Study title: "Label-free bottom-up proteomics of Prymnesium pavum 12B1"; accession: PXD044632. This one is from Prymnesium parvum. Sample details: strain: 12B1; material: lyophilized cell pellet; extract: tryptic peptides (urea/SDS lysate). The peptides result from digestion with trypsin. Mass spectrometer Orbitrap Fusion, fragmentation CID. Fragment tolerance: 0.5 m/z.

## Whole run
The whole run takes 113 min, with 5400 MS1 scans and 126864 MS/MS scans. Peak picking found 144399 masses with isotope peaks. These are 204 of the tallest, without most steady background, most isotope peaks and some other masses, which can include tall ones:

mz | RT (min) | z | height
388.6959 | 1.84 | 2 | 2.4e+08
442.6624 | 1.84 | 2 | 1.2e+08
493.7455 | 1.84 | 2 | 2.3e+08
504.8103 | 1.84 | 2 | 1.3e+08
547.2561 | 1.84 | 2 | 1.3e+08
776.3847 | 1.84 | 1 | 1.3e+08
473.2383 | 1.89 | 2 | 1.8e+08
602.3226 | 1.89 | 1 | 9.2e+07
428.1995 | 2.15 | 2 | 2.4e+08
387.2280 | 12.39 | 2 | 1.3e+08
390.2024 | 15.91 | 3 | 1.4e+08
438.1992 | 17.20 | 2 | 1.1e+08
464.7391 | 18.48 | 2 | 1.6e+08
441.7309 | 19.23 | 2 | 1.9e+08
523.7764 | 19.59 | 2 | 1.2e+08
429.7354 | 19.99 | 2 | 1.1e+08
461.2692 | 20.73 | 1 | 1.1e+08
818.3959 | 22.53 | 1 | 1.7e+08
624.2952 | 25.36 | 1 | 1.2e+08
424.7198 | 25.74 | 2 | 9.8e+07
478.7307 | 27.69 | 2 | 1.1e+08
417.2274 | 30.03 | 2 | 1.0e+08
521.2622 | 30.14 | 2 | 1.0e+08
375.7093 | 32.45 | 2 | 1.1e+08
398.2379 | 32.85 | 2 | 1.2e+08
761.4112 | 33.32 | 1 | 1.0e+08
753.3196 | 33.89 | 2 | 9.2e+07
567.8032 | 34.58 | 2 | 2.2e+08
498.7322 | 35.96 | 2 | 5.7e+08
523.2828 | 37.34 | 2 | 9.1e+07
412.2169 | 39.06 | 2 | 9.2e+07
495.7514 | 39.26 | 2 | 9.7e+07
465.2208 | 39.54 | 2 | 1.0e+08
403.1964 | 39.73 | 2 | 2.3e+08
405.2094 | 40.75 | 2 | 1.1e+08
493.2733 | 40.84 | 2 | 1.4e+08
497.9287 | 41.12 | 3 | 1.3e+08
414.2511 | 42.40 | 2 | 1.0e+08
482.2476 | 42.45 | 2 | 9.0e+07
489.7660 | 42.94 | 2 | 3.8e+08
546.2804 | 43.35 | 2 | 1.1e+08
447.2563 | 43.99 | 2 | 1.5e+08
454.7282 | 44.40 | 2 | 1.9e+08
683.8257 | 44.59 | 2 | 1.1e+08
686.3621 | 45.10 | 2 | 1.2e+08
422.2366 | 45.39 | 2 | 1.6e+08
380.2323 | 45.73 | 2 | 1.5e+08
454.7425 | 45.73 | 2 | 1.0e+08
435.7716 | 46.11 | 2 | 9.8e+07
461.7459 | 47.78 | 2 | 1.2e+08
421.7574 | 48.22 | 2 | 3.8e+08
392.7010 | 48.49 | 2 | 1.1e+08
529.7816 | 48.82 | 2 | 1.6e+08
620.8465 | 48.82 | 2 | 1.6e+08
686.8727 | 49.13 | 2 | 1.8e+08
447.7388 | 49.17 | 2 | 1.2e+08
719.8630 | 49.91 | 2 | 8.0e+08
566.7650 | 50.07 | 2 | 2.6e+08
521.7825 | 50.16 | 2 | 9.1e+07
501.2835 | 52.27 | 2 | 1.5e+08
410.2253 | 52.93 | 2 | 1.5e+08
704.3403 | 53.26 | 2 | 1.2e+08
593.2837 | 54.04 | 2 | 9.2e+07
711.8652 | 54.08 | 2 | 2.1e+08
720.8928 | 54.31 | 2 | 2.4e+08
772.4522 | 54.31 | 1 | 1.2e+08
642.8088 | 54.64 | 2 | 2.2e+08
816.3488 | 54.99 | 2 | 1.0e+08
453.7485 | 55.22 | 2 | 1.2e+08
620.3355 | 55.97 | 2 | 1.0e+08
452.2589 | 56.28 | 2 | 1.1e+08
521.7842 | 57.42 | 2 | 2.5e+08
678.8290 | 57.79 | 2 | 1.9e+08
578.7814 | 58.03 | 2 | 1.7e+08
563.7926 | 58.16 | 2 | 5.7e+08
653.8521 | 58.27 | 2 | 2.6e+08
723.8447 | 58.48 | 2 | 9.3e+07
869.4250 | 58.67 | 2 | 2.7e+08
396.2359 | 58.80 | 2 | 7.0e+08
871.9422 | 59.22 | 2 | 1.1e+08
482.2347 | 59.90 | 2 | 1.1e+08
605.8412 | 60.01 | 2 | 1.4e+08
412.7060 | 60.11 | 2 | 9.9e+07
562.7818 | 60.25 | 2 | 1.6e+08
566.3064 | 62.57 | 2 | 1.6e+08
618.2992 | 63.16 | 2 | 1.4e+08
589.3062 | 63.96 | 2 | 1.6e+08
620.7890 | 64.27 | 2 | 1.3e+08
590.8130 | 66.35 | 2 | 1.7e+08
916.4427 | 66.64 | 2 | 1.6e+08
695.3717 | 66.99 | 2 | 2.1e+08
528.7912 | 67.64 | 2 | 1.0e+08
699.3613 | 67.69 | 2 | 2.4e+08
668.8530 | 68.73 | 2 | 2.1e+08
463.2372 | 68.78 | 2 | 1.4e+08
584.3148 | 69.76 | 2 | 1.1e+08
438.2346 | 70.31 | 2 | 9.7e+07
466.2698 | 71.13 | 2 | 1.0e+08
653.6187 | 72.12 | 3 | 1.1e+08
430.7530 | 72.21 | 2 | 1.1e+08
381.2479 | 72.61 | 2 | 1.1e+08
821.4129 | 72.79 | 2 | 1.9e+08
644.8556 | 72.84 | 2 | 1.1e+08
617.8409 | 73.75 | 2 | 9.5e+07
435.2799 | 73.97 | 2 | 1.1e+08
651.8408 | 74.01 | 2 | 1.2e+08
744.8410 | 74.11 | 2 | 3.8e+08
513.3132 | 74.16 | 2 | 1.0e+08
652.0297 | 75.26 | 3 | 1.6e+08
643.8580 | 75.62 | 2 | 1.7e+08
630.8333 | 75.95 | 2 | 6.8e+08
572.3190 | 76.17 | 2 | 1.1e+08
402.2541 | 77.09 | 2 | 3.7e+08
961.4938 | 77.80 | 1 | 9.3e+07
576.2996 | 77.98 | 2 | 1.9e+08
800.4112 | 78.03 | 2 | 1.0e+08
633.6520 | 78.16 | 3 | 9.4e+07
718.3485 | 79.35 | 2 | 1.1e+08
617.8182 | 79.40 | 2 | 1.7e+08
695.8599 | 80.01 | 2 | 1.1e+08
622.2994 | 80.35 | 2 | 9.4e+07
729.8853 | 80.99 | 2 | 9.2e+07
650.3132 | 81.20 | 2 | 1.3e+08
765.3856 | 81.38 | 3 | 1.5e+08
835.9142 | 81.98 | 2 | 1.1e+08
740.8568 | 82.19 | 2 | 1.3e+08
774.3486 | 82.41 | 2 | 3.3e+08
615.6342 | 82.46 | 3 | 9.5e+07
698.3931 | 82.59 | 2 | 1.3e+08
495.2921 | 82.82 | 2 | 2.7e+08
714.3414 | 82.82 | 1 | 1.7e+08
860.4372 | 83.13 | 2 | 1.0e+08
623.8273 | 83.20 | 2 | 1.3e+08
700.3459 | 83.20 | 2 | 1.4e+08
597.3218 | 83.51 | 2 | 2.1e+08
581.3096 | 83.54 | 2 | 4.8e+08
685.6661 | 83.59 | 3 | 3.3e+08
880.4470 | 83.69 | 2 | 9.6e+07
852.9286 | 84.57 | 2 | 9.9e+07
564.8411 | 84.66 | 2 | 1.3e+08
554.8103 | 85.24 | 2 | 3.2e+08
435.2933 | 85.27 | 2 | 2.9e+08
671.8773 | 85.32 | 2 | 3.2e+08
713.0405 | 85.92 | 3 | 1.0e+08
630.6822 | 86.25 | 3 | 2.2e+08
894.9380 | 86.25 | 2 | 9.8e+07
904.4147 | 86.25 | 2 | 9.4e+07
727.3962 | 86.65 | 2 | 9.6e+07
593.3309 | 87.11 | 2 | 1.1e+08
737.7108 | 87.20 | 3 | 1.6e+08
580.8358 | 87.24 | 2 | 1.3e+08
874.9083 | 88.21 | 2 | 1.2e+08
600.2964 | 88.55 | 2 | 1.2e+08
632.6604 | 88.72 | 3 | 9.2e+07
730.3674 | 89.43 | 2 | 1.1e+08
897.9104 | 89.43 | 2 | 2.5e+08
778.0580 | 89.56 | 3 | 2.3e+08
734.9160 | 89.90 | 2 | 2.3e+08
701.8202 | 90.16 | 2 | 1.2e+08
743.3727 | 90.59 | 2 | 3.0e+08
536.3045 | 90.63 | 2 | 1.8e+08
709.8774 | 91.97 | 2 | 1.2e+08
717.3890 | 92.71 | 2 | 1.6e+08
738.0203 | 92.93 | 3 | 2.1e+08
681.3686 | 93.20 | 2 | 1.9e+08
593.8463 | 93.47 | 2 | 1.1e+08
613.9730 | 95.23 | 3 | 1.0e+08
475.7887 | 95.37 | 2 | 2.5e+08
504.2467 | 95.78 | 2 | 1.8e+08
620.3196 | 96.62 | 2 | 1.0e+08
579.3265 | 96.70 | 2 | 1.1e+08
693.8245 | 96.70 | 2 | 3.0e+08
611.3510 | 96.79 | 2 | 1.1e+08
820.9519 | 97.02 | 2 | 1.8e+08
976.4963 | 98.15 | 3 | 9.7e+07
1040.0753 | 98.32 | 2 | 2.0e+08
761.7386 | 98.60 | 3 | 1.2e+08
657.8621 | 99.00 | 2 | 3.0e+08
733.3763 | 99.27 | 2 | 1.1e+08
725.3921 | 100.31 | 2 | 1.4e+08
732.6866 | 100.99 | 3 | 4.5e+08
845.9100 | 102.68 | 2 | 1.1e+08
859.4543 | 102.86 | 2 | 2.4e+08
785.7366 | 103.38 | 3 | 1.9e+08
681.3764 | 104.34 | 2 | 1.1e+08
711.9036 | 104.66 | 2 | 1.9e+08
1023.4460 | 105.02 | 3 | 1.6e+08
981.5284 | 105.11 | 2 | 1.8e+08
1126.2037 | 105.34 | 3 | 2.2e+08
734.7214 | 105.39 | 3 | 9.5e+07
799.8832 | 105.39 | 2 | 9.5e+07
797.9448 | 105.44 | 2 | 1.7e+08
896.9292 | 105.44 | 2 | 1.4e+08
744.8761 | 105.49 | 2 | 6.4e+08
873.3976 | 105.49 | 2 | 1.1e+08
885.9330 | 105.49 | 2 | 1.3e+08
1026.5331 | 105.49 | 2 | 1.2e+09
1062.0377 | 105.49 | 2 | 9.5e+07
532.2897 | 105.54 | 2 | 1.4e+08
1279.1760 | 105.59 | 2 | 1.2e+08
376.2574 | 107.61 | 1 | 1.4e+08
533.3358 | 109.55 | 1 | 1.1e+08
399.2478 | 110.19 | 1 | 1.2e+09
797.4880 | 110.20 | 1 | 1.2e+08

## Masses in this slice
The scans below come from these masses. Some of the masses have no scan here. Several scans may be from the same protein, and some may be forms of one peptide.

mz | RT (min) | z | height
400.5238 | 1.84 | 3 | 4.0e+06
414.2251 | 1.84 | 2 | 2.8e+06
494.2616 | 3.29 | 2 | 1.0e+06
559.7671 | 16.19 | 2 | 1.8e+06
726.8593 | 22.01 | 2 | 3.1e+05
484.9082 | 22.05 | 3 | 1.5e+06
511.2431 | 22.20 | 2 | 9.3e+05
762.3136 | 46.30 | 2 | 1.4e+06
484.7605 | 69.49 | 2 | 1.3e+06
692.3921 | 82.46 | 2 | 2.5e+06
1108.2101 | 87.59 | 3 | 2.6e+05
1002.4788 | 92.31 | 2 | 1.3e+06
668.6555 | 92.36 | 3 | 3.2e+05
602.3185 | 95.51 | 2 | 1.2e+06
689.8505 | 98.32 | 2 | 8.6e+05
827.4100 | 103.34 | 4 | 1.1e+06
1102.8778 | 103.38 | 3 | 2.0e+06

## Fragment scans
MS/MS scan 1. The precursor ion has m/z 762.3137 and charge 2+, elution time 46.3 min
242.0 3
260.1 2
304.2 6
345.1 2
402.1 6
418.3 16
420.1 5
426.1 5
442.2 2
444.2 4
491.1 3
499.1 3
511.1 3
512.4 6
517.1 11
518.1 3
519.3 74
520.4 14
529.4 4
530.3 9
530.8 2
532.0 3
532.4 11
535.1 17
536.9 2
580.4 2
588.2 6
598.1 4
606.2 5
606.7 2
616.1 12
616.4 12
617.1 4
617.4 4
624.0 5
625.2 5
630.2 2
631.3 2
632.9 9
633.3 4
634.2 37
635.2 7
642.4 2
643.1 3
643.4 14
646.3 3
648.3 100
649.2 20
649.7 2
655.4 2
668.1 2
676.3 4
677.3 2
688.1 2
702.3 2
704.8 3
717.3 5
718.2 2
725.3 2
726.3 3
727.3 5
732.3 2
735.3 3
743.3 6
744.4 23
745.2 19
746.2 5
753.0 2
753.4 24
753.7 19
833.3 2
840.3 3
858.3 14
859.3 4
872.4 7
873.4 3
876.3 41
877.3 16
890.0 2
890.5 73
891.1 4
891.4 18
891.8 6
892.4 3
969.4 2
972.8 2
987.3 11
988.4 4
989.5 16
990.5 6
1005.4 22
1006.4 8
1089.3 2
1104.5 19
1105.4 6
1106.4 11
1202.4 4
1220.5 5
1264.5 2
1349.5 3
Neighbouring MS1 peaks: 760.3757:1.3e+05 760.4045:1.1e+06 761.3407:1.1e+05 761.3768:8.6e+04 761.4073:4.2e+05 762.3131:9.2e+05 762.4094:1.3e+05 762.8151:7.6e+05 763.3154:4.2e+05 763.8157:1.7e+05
Sequence: DGSC[Carbamidomethyl]DVEIETNER
Estimated probability: 99%
From: cGMP-dependent protein kinase (AB1Y20_003883, A0AB34J666)
Assigned peaks: 648.3 is y5, 519.3 is y4, 890.5 is y7, 876.3 is b8, 634.2 is b6, 753.4 is precursor-H2O++, 744.4 is y6-NH3, 1005.4 is b9, 649.2 is y5 iso1, 1104.5 is y9, 535.1 is b5, 989.5 is y8, 877.3 is b8 iso1, 418.3 is y3, 520.4 is y4 iso1, 858.3 is b8-H2O, 517.1 is b5-H2O, 987.3 is b9-H2O, 1106.4 is b10, 632.9 is y10++, 1006.4 is b9 iso1, 872.4 is y7-H2O, 635.2 is b6 iso1, 990.5 is y8 iso1, 1105.4 is y9 iso1, 304.2 is y2, 743.3 is y6-H2O, 402.1 is b4-H2O, 420.1 is b4, 1220.5 is b11, 606.2 is a6, 988.4 is b9-H2O iso1, 676.3 is y11++, 859.3 is b8-H2O iso1, 518.1 is b5-H2O iso1, 735.3 is a7, 704.8 is y12++, 1349.5 is b12, 242.0 is b3-H2O, 1264.5 is y10, 260.1 is b3

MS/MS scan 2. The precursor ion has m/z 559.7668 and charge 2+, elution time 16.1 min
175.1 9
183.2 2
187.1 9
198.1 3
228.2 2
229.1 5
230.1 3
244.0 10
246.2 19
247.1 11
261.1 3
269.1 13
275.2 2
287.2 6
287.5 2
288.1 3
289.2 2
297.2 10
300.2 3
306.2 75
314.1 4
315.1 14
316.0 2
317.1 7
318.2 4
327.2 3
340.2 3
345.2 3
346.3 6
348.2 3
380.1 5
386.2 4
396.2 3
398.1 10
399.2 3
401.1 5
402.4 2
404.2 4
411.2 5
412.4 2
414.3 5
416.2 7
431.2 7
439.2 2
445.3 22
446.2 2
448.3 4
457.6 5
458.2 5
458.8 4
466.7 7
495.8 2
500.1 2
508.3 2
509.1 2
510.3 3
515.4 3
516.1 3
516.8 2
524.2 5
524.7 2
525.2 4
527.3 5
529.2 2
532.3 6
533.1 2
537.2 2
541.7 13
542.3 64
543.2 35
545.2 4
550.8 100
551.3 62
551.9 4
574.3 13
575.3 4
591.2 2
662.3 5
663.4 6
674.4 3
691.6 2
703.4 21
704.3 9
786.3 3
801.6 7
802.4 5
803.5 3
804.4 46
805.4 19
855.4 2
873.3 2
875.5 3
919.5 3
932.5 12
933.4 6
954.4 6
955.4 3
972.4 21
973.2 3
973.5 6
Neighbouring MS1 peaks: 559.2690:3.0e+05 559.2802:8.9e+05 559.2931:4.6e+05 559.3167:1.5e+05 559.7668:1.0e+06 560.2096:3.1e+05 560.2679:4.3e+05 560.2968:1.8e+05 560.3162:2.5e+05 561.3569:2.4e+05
Sequence: ADGATEEQAVK
Estimated probability: 99%
From: cGMP-dependent protein kinase (AB1Y20_003883, A0AB34J666)
Assigned peaks: 550.8 is precursor-H2O++, 804.4 is y7, 445.3 is y4, 972.4 is b10, 703.4 is y6, 805.4 is y7 iso1, 246.2 is y2, 315.1 is b4, 574.3 is y5, 932.5 is y9, 297.2 is b4-H2O, 398.1 is b5-H2O, 244.0 is b3, 187.1 is b2, 704.3 is y6 iso1, 416.2 is b5, 933.4 is y9 iso1, 287.2 is a4, 954.4 is b10-H2O, 527.3 is b6-H2O, 575.3 is y5 iso1, 545.2 is b6, 875.5 is y8, 300.2 is y3-NH3, 399.2 is b5-H2O iso1, 855.4 is b9-H2O, 873.3 is b9, 446.2 is y4 iso1

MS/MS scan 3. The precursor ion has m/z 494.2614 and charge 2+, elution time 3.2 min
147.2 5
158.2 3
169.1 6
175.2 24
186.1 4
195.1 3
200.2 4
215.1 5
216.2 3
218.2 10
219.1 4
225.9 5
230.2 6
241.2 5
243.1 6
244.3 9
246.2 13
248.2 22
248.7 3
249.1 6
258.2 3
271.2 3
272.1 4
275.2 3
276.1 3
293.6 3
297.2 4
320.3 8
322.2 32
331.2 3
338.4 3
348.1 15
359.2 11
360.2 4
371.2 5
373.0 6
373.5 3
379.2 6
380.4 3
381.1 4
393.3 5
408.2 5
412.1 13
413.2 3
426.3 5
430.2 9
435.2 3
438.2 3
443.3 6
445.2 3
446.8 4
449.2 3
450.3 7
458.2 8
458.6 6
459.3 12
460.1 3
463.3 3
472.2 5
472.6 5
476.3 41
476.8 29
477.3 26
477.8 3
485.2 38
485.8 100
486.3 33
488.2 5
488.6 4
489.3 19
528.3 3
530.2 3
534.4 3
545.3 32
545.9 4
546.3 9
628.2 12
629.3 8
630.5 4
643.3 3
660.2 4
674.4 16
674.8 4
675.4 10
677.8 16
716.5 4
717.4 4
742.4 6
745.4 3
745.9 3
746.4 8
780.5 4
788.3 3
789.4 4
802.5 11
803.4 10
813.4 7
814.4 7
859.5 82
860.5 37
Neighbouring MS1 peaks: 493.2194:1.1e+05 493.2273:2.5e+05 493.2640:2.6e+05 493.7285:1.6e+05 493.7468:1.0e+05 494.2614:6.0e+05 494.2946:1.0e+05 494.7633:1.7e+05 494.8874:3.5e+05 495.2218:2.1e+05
Sequence: KGQEGELAR
Estimated probability: 99%
From: cGMP-dependent protein kinase (AB1Y20_003883, A0AB34J666)
Assigned peaks: 859.5 is y8, 485.2 is precursor-H2O++, 860.5 is y8 iso1, 545.3 is y5, 175.2 is y1, 674.4 is y6, 246.2 is y2, 359.2 is y3, 802.5 is y7, 430.2 is y8++, 813.4 is b8, 169.1 is b2-NH3, 742.4 is b7, 443.3 is b4, 426.3 is b4-NH3, 186.1 is b2, 297.2 is b3-NH3, 528.3 is y5-NH3

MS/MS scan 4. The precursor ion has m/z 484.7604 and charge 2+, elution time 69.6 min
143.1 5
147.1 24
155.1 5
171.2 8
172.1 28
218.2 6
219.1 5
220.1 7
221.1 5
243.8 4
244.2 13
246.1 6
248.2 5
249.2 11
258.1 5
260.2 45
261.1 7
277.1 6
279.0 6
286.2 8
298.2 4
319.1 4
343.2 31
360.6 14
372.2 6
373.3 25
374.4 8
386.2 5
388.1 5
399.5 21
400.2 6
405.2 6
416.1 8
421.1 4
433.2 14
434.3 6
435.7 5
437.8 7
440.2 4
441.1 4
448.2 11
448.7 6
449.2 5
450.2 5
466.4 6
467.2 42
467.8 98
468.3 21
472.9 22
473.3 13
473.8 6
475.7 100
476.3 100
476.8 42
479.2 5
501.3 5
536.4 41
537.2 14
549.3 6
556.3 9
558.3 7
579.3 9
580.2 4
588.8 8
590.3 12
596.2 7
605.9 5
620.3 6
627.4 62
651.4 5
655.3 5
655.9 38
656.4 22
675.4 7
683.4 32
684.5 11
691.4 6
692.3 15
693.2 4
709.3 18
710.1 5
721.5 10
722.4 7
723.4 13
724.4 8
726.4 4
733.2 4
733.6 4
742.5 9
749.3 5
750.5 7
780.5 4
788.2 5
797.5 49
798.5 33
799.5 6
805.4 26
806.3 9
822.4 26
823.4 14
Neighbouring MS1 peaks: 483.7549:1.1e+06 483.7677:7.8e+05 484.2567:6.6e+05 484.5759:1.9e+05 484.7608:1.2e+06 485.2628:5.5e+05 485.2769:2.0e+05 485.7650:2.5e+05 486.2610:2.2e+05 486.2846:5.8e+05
Sequence: GNNFYIIK
Estimated probability: 99%
From: cGMP-dependent protein kinase (AB1Y20_003883, A0AB34J666)
Assigned peaks: 475.7 is precursor-H2O++, 797.5 is y6, 260.2 is y2, 536.4 is y4, 683.4 is y5, 172.1 is b2, 822.4 is b7, 805.4 is b7-NH3, 373.3 is y3, 147.1 is y1, 399.5 is y6++, 709.3 is b6, 692.3 is b6-NH3, 433.2 is b4, 537.2 is y4 iso1, 823.4 is b7 iso1, 684.5 is y5 iso1, 806.3 is b7-NH3 iso1, 579.3 is b5-NH3, 374.4 is y3 iso1, 416.1 is b4-NH3, 286.2 is b3, 596.2 is b5, 691.4 is b6-H2O, 434.3 is b4 iso1, 155.1 is b2-NH3, 710.1 is b6 iso1, 258.1 is a3, 693.2 is b6-NH3 iso1, 580.2 is b5-NH3 iso1, 780.5 is y6-NH3

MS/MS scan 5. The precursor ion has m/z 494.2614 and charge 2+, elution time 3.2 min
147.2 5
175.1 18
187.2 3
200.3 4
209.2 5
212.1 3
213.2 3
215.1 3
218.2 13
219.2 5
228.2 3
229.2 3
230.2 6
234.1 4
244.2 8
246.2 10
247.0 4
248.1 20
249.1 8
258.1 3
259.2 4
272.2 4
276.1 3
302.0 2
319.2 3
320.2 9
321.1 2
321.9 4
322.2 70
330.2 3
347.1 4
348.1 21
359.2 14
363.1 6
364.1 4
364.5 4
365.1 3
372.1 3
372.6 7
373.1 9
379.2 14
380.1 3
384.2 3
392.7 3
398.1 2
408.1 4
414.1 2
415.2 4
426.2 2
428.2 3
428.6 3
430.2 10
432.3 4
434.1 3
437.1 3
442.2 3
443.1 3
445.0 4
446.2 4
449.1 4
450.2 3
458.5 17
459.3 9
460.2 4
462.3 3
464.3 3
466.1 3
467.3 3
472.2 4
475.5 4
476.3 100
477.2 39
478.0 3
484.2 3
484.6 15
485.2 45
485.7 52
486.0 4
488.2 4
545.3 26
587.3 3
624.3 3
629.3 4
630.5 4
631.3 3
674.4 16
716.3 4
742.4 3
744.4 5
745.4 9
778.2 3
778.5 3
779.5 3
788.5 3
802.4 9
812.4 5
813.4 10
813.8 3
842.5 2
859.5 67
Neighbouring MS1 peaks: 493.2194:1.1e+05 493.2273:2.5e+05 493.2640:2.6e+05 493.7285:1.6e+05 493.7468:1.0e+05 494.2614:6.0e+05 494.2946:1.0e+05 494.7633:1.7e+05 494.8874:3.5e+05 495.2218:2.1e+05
Same precursor as scan 3 and at about the same time. Recurring here: that scan's y1, y2, y3, y5, y6, y7, y8 and y8++.
Sequence: KGQEGELAR
Estimated probability: 99%
From: cGMP-dependent protein kinase (AB1Y20_003883, A0AB34J666)
Assigned peaks: 859.5 is y8, 485.7 is precursor-H2O++, 545.3 is y5, 175.1 is y1, 674.4 is y6, 359.2 is y3, 813.4 is b8, 246.2 is y2, 430.2 is y8++, 802.4 is y7, 629.3 is b6, 742.4 is b7, 842.5 is y8-NH3, 426.2 is b4-NH3

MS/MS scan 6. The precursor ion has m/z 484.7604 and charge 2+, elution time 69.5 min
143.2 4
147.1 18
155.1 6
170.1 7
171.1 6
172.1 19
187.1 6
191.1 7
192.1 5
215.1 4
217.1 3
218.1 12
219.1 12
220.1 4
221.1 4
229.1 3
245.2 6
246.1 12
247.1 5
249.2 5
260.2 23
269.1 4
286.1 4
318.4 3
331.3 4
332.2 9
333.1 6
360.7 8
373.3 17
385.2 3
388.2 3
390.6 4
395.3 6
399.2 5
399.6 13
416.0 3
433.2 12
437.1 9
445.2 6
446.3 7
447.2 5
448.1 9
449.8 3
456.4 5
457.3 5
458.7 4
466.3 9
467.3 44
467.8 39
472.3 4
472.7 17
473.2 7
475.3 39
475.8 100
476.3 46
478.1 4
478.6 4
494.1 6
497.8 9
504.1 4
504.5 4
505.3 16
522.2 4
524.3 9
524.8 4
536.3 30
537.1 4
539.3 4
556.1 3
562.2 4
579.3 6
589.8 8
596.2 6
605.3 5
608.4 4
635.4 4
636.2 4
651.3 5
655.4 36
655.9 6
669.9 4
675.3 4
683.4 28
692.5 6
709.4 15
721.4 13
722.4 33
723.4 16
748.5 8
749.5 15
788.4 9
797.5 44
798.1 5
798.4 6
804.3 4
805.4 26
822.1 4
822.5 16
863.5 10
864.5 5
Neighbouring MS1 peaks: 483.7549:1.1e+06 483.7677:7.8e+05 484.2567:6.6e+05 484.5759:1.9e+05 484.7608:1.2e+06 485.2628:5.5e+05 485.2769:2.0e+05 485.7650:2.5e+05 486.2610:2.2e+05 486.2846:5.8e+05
The same precursor as scan 4 and at about the same time. Shared peaks include scan 4's b6, b7, y1, y2, y3, y4, y5 and y6.
Sequence: GNNFYIIK
Estimated probability: 99%
From: cGMP-dependent protein kinase (AB1Y20_003883, A0AB34J666)
Assigned peaks: 475.8 is precursor-H2O++, 797.5 is y6, 536.3 is y4, 683.4 is y5, 805.4 is b7-NH3, 260.2 is y2, 172.1 is b2, 147.1 is y1, 373.3 is y3, 822.5 is b7, 709.4 is b6, 433.2 is b4, 596.2 is b5, 155.1 is b2-NH3, 579.3 is b5-NH3, 286.1 is b3, 269.1 is b3-NH3

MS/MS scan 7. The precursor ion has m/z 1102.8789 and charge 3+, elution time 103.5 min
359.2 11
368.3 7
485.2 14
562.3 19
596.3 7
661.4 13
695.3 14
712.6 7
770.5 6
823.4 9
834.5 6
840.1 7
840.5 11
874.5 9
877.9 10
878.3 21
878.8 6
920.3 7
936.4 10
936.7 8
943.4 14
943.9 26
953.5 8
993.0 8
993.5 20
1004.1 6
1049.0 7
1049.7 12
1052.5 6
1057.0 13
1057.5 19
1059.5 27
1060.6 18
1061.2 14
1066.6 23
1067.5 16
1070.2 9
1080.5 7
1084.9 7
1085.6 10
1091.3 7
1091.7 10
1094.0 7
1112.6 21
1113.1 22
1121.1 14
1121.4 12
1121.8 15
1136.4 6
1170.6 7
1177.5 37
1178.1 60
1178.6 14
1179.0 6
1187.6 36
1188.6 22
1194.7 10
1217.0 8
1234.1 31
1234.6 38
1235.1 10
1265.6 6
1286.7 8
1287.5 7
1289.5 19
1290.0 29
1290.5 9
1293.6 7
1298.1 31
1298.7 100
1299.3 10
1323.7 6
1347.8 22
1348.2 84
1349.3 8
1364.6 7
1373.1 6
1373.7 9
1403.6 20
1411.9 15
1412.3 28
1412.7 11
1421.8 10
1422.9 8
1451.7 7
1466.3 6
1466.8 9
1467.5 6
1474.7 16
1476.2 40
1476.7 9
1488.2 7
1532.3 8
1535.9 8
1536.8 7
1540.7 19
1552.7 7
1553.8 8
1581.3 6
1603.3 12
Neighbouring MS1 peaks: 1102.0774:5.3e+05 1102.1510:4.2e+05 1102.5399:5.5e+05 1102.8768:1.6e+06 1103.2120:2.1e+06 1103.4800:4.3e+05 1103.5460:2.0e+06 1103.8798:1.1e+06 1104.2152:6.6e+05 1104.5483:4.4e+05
Sequence: LNEQQVQLLQQVMSEHDVGAGQNVVTQGEK
Estimated probability: 99%
From: cGMP-dependent protein kinase (AB1Y20_003883, A0AB34J666)
Assigned peaks: 1476.2 is y27++, 1234.6 is y23++, 1177.5 is y22++, 1187.6 is y12, 1298.1 is y24++, 1059.5 is y10, 943.9 is y18++, 1066.6 is b9, 1347.8 is y25++, 1188.6 is y12 iso1, 878.3 is y17++, 993.5 is y19++, 1540.7 is y28++, 1057.5 is y20++, 562.3 is y5, 1067.5 is b9 iso1, 1411.9 is y26++, 1121.1 is y21++, 695.3 is b6-NH3, 485.2 is b4, 661.4 is y6, 1049.7 is b9-NH3, 840.5 is b7, 1194.7 is b10, 1421.8 is b12, 936.4 is b8-NH3, 874.5 is y8, 1373.7 is b25++, 823.4 is b7-NH3 or y23+++, 1217.0 is b22++, 1553.8 is b13 iso1, 1422.9 is b12 iso1, 1286.7 is y13, 1552.7 is b13, 596.3 is b5-NH3, 1170.6 is y12-NH3, 1323.7 is b24++, 834.5 is y16++

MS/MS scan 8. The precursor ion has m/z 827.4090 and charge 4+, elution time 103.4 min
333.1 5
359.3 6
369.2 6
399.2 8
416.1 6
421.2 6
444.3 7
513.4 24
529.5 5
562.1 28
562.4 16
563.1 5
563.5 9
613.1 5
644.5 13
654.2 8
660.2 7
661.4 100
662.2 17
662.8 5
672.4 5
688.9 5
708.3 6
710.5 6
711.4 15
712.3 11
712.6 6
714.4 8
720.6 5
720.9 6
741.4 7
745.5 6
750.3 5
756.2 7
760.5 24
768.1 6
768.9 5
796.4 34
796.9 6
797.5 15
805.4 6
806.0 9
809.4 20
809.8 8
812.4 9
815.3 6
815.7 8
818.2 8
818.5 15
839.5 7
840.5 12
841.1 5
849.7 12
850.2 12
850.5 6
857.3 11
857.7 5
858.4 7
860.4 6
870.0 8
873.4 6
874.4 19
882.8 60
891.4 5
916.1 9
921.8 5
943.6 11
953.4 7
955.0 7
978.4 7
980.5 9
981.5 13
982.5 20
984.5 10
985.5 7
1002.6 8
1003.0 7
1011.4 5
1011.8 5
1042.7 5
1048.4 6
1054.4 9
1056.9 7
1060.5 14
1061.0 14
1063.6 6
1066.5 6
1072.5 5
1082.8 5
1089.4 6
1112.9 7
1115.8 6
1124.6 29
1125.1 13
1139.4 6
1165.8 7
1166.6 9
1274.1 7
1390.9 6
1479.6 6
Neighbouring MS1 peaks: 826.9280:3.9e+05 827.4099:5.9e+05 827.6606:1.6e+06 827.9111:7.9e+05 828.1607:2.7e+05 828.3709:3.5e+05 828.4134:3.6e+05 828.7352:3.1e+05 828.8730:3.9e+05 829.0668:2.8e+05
The same neutral mass as scan 7, in a different charge state and at about the same time. Recurring here: scan 7's b7, b9, y5, y6, y8 and y18++.
Sequence: LNEQQVQLLQQVMSEHDVGAGQNVVTQGEK
Estimated probability: 99%
From: cGMP-dependent protein kinase (AB1Y20_003883, A0AB34J666)
Assigned peaks: 661.4 is y6, 1124.6 is b20++, 562.1 is y5, 760.5 is y7, 874.4 is y8, 662.2 is y6 iso1, 1061.0 is b18++, 840.5 is b7, 943.6 is y18++, 812.4 is a7, 1002.6 is y9, 444.3 is y4-NH3, 1066.5 is b9, 333.1 is y3

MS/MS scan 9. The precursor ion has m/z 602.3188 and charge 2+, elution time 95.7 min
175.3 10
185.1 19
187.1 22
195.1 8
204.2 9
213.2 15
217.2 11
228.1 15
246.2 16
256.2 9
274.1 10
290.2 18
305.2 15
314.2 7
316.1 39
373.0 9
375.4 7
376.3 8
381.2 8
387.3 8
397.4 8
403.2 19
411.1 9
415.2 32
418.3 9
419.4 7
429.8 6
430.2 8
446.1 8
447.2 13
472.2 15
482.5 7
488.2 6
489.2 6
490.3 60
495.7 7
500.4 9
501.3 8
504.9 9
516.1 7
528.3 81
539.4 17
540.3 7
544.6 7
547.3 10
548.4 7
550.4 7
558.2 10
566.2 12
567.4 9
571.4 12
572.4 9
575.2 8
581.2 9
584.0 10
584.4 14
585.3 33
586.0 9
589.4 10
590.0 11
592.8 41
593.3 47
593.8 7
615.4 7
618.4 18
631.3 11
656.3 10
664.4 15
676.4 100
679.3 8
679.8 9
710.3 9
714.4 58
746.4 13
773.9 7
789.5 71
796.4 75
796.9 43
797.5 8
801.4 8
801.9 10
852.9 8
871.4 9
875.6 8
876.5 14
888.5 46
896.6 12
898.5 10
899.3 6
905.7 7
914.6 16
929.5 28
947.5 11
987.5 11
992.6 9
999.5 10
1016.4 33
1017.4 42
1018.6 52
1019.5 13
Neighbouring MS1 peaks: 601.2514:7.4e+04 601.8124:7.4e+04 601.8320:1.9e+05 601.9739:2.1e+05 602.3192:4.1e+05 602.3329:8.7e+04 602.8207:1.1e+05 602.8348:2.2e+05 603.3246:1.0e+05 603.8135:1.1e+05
Sequence: TDVVLWSLDR
Estimated probability: 99%
From: cGMP-dependent protein kinase (AB1Y20_003883, A0AB34J666)
Assigned peaks: 676.4 is y5, 528.3 is b5, 789.5 is y6, 490.3 is y4, 714.4 is b6, 593.3 is precursor-H2O++, 888.5 is y7, 316.1 is b3, 415.2 is b4, 403.2 is y3, 290.2 is y2, 914.6 is b8, 896.6 is b8-H2O, 987.5 is y8, 217.2 is b2, 175.3 is y1, 387.3 is a4, 801.4 is b7, 397.4 is b4-H2O

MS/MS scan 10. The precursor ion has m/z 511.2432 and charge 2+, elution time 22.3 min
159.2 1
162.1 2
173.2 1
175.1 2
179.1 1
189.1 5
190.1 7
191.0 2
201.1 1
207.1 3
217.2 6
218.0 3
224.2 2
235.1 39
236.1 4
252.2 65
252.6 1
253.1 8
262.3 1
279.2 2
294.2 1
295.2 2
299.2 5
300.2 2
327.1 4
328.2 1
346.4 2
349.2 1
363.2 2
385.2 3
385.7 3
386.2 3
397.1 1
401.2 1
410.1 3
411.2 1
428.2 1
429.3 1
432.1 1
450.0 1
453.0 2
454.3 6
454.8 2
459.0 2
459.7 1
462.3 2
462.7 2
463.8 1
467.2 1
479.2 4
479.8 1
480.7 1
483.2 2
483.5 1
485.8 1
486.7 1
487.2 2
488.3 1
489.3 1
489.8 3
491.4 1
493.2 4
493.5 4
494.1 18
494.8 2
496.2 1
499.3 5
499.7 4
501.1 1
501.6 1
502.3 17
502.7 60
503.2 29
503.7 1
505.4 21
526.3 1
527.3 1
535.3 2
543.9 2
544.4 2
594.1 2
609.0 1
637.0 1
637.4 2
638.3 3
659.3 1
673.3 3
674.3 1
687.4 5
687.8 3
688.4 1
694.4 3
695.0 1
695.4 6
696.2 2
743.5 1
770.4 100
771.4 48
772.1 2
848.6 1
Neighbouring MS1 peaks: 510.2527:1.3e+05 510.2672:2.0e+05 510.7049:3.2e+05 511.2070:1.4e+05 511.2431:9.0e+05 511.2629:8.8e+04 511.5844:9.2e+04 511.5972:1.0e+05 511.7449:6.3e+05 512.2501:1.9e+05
Sequence: NHPFYTSR
Estimated probability: 99%
From: cGMP-dependent protein kinase (AB1Y20_003883, A0AB34J666)
Assigned peaks: 770.4 is y6, 252.2 is b2, 771.4 is y6 iso1, 235.1 is b2-NH3, 503.2 is precursor-NH3++, 502.3 is precursor-H2O++, 479.2 is b4-NH3, 673.3 is y5, 224.2 is a2, 175.1 is y1, 674.3 is y5 iso1

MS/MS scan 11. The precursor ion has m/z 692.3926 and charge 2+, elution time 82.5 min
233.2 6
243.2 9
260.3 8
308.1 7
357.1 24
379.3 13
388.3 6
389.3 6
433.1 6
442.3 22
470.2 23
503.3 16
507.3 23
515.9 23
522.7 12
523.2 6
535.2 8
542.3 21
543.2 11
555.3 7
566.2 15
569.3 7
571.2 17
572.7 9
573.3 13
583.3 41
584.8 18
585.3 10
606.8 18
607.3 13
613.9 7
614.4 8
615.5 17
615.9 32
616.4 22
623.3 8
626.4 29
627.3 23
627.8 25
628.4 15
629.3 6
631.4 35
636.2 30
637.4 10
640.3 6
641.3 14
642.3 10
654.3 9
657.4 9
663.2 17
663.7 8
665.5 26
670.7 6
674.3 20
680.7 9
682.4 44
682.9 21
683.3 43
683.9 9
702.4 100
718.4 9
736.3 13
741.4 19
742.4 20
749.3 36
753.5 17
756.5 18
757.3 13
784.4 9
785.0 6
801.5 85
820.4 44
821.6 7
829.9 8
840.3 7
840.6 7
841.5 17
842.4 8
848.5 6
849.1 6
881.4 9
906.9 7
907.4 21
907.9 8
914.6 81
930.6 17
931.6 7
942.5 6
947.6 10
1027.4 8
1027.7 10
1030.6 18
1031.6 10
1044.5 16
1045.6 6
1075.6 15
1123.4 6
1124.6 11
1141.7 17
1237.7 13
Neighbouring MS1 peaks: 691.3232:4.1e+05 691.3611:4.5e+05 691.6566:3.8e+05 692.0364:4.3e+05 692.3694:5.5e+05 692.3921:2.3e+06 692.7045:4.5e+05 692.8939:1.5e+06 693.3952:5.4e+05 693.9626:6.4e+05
Sequence: LENILVAQDGALK
Estimated probability: 99%
From: cGMP-dependent protein kinase (AB1Y20_003883, A0AB34J666)
Assigned peaks: 702.4 is y7, 801.5 is y8, 914.6 is y9, 682.4 is b6, 583.3 is b5, 631.4 is y6, 636.2 is y12++, 665.5 is b6-NH3, 357.1 is b3, 470.2 is b4, 442.3 is a4, 1141.7 is y11, 753.5 is b7, 503.3 is y5, 566.2 is b5-NH3, 1237.7 is b12, 1124.6 is b11, 1027.7 is y10, 243.2 is b2, 881.4 is b8, 614.4 is y6-NH3, 260.3 is y2, 555.3 is a5, 388.3 is y4

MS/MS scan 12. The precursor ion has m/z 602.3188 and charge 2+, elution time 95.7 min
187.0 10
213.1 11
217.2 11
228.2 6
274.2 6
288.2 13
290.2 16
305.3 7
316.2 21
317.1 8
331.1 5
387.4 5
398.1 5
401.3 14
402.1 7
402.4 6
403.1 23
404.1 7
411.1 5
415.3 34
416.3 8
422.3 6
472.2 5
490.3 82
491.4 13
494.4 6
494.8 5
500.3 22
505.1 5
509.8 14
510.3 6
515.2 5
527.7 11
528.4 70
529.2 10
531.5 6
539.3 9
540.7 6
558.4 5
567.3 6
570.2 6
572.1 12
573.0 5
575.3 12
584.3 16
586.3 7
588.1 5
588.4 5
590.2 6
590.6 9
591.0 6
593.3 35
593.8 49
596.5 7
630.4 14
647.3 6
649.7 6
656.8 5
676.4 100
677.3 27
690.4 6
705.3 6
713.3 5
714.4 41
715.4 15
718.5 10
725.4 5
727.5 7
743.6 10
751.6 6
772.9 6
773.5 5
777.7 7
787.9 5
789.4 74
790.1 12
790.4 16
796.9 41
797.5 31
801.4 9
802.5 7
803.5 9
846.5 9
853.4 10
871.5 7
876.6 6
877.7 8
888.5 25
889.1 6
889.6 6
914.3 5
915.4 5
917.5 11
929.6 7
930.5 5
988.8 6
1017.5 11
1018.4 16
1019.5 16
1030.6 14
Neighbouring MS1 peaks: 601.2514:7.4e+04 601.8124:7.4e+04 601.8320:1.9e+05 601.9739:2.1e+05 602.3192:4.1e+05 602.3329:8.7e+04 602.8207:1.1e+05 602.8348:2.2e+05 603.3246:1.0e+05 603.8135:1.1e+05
Same precursor as scan 9 and at about the same time. Shared peaks include scan 9's b6, b7, y2, y3, y4, y5, y6 and y7.
Sequence: TDVVLWSLDR
Estimated probability: 99%
From: cGMP-dependent protein kinase (AB1Y20_003883, A0AB34J666)
Assigned peaks: 676.4 is y5, 490.3 is y4, 789.4 is y6, 528.4 is b5, 593.8 is precursor-H2O++, 714.4 is b6, 415.3 is b4, 677.3 is y5 iso1, 888.5 is y7, 403.1 is y3, 500.3 is a5, 316.2 is b3, 290.2 is y2, 715.4 is b6 iso1, 288.2 is a3, 491.4 is y4 iso1, 217.2 is b2, 529.2 is b5 iso1, 801.4 is b7, 416.3 is b4 iso1, 871.5 is y7-NH3, 404.1 is y3 iso1, 494.4 is y8++, 510.3 is b5-H2O

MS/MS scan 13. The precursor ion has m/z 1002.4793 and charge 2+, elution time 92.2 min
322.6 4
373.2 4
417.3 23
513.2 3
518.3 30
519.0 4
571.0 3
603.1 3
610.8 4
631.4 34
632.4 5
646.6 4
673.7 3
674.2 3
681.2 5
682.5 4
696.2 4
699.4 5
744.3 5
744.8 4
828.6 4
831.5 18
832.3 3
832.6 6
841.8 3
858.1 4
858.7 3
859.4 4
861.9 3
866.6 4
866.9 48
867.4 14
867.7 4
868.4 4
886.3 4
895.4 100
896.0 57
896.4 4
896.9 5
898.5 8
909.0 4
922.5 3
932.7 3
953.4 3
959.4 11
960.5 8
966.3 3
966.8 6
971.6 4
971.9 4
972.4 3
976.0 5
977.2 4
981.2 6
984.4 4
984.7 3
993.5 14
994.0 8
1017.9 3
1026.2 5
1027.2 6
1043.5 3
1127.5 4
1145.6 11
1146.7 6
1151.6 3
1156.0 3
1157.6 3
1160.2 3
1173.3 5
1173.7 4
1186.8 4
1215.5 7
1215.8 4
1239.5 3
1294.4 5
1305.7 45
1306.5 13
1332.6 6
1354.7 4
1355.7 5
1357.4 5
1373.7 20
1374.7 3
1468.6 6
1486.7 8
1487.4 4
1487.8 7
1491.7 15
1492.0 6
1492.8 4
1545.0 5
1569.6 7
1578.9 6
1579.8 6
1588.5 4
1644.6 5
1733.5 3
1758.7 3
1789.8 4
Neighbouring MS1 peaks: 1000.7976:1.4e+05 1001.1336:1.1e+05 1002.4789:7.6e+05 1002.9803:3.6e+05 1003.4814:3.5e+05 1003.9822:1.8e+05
Sequence: TLGPGSWC[Carbamidomethyl]GEQSLLTGNAR
Estimated probability: 99%
From: cGMP-dependent protein kinase (AB1Y20_003883, A0AB34J666)
Assigned peaks: 895.4 is y17++, 866.9 is y16++, 1305.7 is y12, 631.4 is y6, 518.3 is y5, 417.3 is y4, 1373.7 is b13, 831.5 is y8, 1491.7 is y13, 993.5 is precursor-H2O++, 1306.5 is y12 iso1, 1145.6 is y11, 959.4 is y9, 1486.7 is b14, 898.5 is b9-H2O, 960.5 is y9 iso1, 1146.7 is y11 iso1, 1578.9 is y14, 1579.8 is y14 iso1, 699.4 is b7, 632.4 is y6 iso1, 1789.8 is y17, 859.4 is b8, 1758.7 is b17, 1374.7 is b13 iso1, 513.2 is b6, 832.3 is y8 iso1

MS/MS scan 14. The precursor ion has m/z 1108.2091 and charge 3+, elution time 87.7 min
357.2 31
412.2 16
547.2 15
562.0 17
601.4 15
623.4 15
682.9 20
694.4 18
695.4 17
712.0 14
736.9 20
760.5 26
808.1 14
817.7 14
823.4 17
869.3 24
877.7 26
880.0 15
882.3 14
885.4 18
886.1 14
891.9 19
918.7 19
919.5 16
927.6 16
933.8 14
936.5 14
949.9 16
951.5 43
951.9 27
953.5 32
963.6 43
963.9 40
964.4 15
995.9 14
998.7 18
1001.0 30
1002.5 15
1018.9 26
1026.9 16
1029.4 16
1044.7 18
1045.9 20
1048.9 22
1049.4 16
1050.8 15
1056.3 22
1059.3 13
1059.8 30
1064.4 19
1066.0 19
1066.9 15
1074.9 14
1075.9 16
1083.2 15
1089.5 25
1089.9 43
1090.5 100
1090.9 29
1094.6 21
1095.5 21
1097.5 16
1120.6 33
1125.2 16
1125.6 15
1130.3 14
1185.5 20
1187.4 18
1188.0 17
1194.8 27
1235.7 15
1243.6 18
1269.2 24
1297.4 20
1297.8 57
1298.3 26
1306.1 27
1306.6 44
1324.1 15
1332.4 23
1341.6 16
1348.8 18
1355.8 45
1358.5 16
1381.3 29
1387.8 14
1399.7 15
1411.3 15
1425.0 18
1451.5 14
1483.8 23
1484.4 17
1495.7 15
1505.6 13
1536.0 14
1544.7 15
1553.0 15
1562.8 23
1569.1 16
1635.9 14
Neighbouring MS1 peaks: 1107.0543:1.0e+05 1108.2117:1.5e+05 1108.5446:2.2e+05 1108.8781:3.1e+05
Relative to scan 7, this peptide measures about 15.99 Da heavier. Moved by the same mass, divided by the ion's charge: scan 7's b25++ to 1381.3, y18++ to 951.5, y19++ to 1001.0, y25++ to 1355.8, y27++ to 1483.8.
Sequence: LNEQQVQLLQQVM[Oxidation]SEHDVGAGQNVVTQGEK
Estimated probability: 99%
From: cGMP-dependent protein kinase (AB1Y20_003883, A0AB34J666)
Assigned peaks: 1355.8 is y25++, 1306.6 is y24++, 951.5 is y18++, 953.5 is b8, 357.2 is b3, 1001.0 is y19++, 1059.8 is b18-H2O++ or y10, 1381.3 is b25++, 760.5 is y7, 1483.8 is y27++, 823.4 is b7-NH3, 1002.5 is y9

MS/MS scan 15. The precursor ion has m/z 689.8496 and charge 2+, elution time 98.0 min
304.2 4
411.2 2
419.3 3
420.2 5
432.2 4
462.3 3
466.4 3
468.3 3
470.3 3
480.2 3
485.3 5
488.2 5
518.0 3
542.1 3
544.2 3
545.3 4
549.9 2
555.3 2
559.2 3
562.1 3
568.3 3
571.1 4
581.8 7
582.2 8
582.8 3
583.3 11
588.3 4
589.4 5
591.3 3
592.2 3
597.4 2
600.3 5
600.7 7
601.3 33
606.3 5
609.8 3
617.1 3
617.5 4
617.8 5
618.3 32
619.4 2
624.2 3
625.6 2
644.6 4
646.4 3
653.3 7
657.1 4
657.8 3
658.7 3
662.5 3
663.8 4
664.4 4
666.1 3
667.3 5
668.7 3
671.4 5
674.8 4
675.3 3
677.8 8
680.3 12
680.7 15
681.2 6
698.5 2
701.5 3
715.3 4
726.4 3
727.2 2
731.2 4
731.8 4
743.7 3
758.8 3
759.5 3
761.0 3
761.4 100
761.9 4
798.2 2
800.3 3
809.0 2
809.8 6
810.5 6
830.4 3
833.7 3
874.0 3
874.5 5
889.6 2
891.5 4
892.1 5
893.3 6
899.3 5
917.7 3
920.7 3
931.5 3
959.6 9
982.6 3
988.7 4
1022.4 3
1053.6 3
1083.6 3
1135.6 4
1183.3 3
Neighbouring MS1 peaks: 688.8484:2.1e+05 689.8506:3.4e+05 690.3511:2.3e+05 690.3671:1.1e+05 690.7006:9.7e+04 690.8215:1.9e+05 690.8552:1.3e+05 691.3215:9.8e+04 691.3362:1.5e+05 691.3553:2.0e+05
Sequence: GSVFNLPPFDASK
Estimated probability: 98%
From: cGMP-dependent protein kinase (AB1Y20_003883, A0AB34J666)
Assigned peaks: 761.4 is y7, 601.3 is b6-NH3, 618.3 is b6, 680.7 is precursor-H2O++, 959.6 is b9, 488.2 is b5-NH3, 420.2 is y4, 874.5 is y8, 600.3 is b6-H2O, 664.4 is y6, 715.3 is b7, 1135.6 is y10, 619.4 is b6 iso1

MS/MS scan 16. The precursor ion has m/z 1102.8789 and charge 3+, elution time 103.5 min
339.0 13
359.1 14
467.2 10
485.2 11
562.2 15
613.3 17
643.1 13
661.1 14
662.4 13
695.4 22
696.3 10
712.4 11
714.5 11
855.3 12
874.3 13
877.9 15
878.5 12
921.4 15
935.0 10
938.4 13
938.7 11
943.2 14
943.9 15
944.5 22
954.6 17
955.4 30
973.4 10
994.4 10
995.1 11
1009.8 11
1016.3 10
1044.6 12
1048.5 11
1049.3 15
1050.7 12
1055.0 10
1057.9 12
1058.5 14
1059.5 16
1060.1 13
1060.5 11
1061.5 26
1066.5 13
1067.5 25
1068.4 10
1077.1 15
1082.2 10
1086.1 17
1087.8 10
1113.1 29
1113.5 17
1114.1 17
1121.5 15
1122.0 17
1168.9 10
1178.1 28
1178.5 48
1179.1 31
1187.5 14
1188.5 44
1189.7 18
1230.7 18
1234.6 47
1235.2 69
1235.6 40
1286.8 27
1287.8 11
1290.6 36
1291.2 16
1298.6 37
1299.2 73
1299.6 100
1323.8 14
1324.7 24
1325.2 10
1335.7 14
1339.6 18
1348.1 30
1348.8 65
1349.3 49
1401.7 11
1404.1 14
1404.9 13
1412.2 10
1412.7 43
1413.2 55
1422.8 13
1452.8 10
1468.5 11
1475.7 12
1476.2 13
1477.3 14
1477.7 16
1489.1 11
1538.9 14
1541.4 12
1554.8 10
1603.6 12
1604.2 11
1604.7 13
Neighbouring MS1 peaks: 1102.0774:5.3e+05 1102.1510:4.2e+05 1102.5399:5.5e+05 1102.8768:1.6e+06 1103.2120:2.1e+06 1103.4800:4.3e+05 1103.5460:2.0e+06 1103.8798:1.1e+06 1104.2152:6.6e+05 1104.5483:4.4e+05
Same precursor as scan 7 and at about the same time. Recurring here: scan 7's y5, y8, y10, y12, y13, y17++, y23++ and y27++.
Sequence: LNEQQVQLLQQVMSEHDVGAGQNVVTQGEK
Estimated probability: 99%
From: cGMP-dependent protein kinase (AB1Y20_003883, A0AB34J666)
Assigned peaks: 1234.6 is y23++, 1298.6 is y24++, 1286.8 is y13, 613.3 is b5, 1059.5 is y10, 877.9 is y17++, 562.2 is y5, 1187.5 is y12, 1538.9 is y15, 1323.8 is b24++, 874.3 is y8, 1066.5 is b9, 1475.7 is y27++, 485.2 is b4, 712.4 is b6, 1287.8 is y13 iso1, 1401.7 is y14, 467.2 is b4-H2O

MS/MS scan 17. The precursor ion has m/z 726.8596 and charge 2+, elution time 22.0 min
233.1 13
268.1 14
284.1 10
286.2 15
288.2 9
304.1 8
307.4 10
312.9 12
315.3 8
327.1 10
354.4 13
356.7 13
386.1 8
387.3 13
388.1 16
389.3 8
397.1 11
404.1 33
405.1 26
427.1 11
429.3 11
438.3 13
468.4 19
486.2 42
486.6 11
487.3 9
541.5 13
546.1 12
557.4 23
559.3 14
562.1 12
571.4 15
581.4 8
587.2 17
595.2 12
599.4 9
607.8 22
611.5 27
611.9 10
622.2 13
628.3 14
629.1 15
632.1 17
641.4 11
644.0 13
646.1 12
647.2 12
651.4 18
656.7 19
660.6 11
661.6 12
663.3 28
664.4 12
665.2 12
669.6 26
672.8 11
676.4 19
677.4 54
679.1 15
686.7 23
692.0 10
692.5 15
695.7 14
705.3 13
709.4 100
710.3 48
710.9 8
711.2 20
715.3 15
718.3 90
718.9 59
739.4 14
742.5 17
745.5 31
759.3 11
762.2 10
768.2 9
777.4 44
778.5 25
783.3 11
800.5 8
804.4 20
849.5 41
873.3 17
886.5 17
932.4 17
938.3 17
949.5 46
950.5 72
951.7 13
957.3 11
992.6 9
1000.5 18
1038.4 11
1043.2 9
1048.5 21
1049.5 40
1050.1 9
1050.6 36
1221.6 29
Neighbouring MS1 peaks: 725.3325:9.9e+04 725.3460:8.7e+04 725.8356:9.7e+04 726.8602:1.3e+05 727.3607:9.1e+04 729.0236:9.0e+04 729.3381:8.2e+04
Sequence: TMATVTATGSKPC[Carbamidomethyl]K
Estimated probability: 99%
From: cGMP-dependent protein kinase (AB1Y20_003883, A0AB34J666)
Assigned peaks: 718.3 is precursor-H2O++, 949.5 is y9, 777.4 is y7, 486.2 is b5-H2O, 1049.5 is b11, 404.1 is y3, 778.5 is y7 iso1, 1048.5 is y10, 676.4 is y6 or b7, 932.4 is y9-NH3, 587.2 is b6-H2O, 286.2 is b3-H2O, 233.1 is b2, 387.3 is b4-H2O or y3-NH3, 304.1 is b3

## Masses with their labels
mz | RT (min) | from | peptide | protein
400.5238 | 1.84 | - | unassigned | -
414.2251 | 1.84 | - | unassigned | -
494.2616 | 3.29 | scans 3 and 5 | KGQEGELAR | cGMP-dependent protein kinase (A0AB34J666)
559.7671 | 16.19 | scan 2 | ADGATEEQAVK | cGMP-dependent protein kinase (A0AB34J666)
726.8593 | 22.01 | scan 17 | TMATVTATGSKPC[Carbamidomethyl]K | cGMP-dependent protein kinase (A0AB34J666)
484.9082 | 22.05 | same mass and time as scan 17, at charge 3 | TMATVTATGSKPC[Carbamidomethyl]K | cGMP-dependent protein kinase (A0AB34J666)
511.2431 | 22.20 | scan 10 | NHPFYTSR | cGMP-dependent protein kinase (A0AB34J666)
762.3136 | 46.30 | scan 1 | DGSC[Carbamidomethyl]DVEIETNER | cGMP-dependent protein kinase (A0AB34J666)
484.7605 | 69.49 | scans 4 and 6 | GNNFYIIK | cGMP-dependent protein kinase (A0AB34J666)
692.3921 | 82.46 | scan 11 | LENILVAQDGALK | cGMP-dependent protein kinase (A0AB34J666)
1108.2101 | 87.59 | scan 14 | LNEQQVQLLQQVM[Oxidation]SEHDVGAGQNVVTQGEK | cGMP-dependent protein kinase (A0AB34J666)
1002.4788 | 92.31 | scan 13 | TLGPGSWC[Carbamidomethyl]GEQSLLTGNAR | cGMP-dependent protein kinase (A0AB34J666)
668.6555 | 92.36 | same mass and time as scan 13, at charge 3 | TLGPGSWC[Carbamidomethyl]GEQSLLTGNAR | cGMP-dependent protein kinase (A0AB34J666)
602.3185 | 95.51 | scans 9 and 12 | TDVVLWSLDR | cGMP-dependent protein kinase (A0AB34J666)
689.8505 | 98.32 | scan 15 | GSVFNLPPFDASK | cGMP-dependent protein kinase (A0AB34J666)
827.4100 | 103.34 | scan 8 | LNEQQVQLLQQVMSEHDVGAGQNVVTQGEK | cGMP-dependent protein kinase (A0AB34J666)
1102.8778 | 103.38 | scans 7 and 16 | LNEQQVQLLQQVMSEHDVGAGQNVVTQGEK | cGMP-dependent protein kinase (A0AB34J666)

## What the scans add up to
- Scans 1, 2, 3, 4, 5, 6, 7, 8, 9, 10, 11, 12, 13, 14, 15, 16 and 17: 11 peptides of cGMP-dependent protein kinase (AB1Y20_003883, A0AB34J666). These scans cover residues 67-87, 97-115, 338-367, 385-395, 422-431, 508-516, 534-547, 768-780, 892-899 and 910-922 of its 949 residues.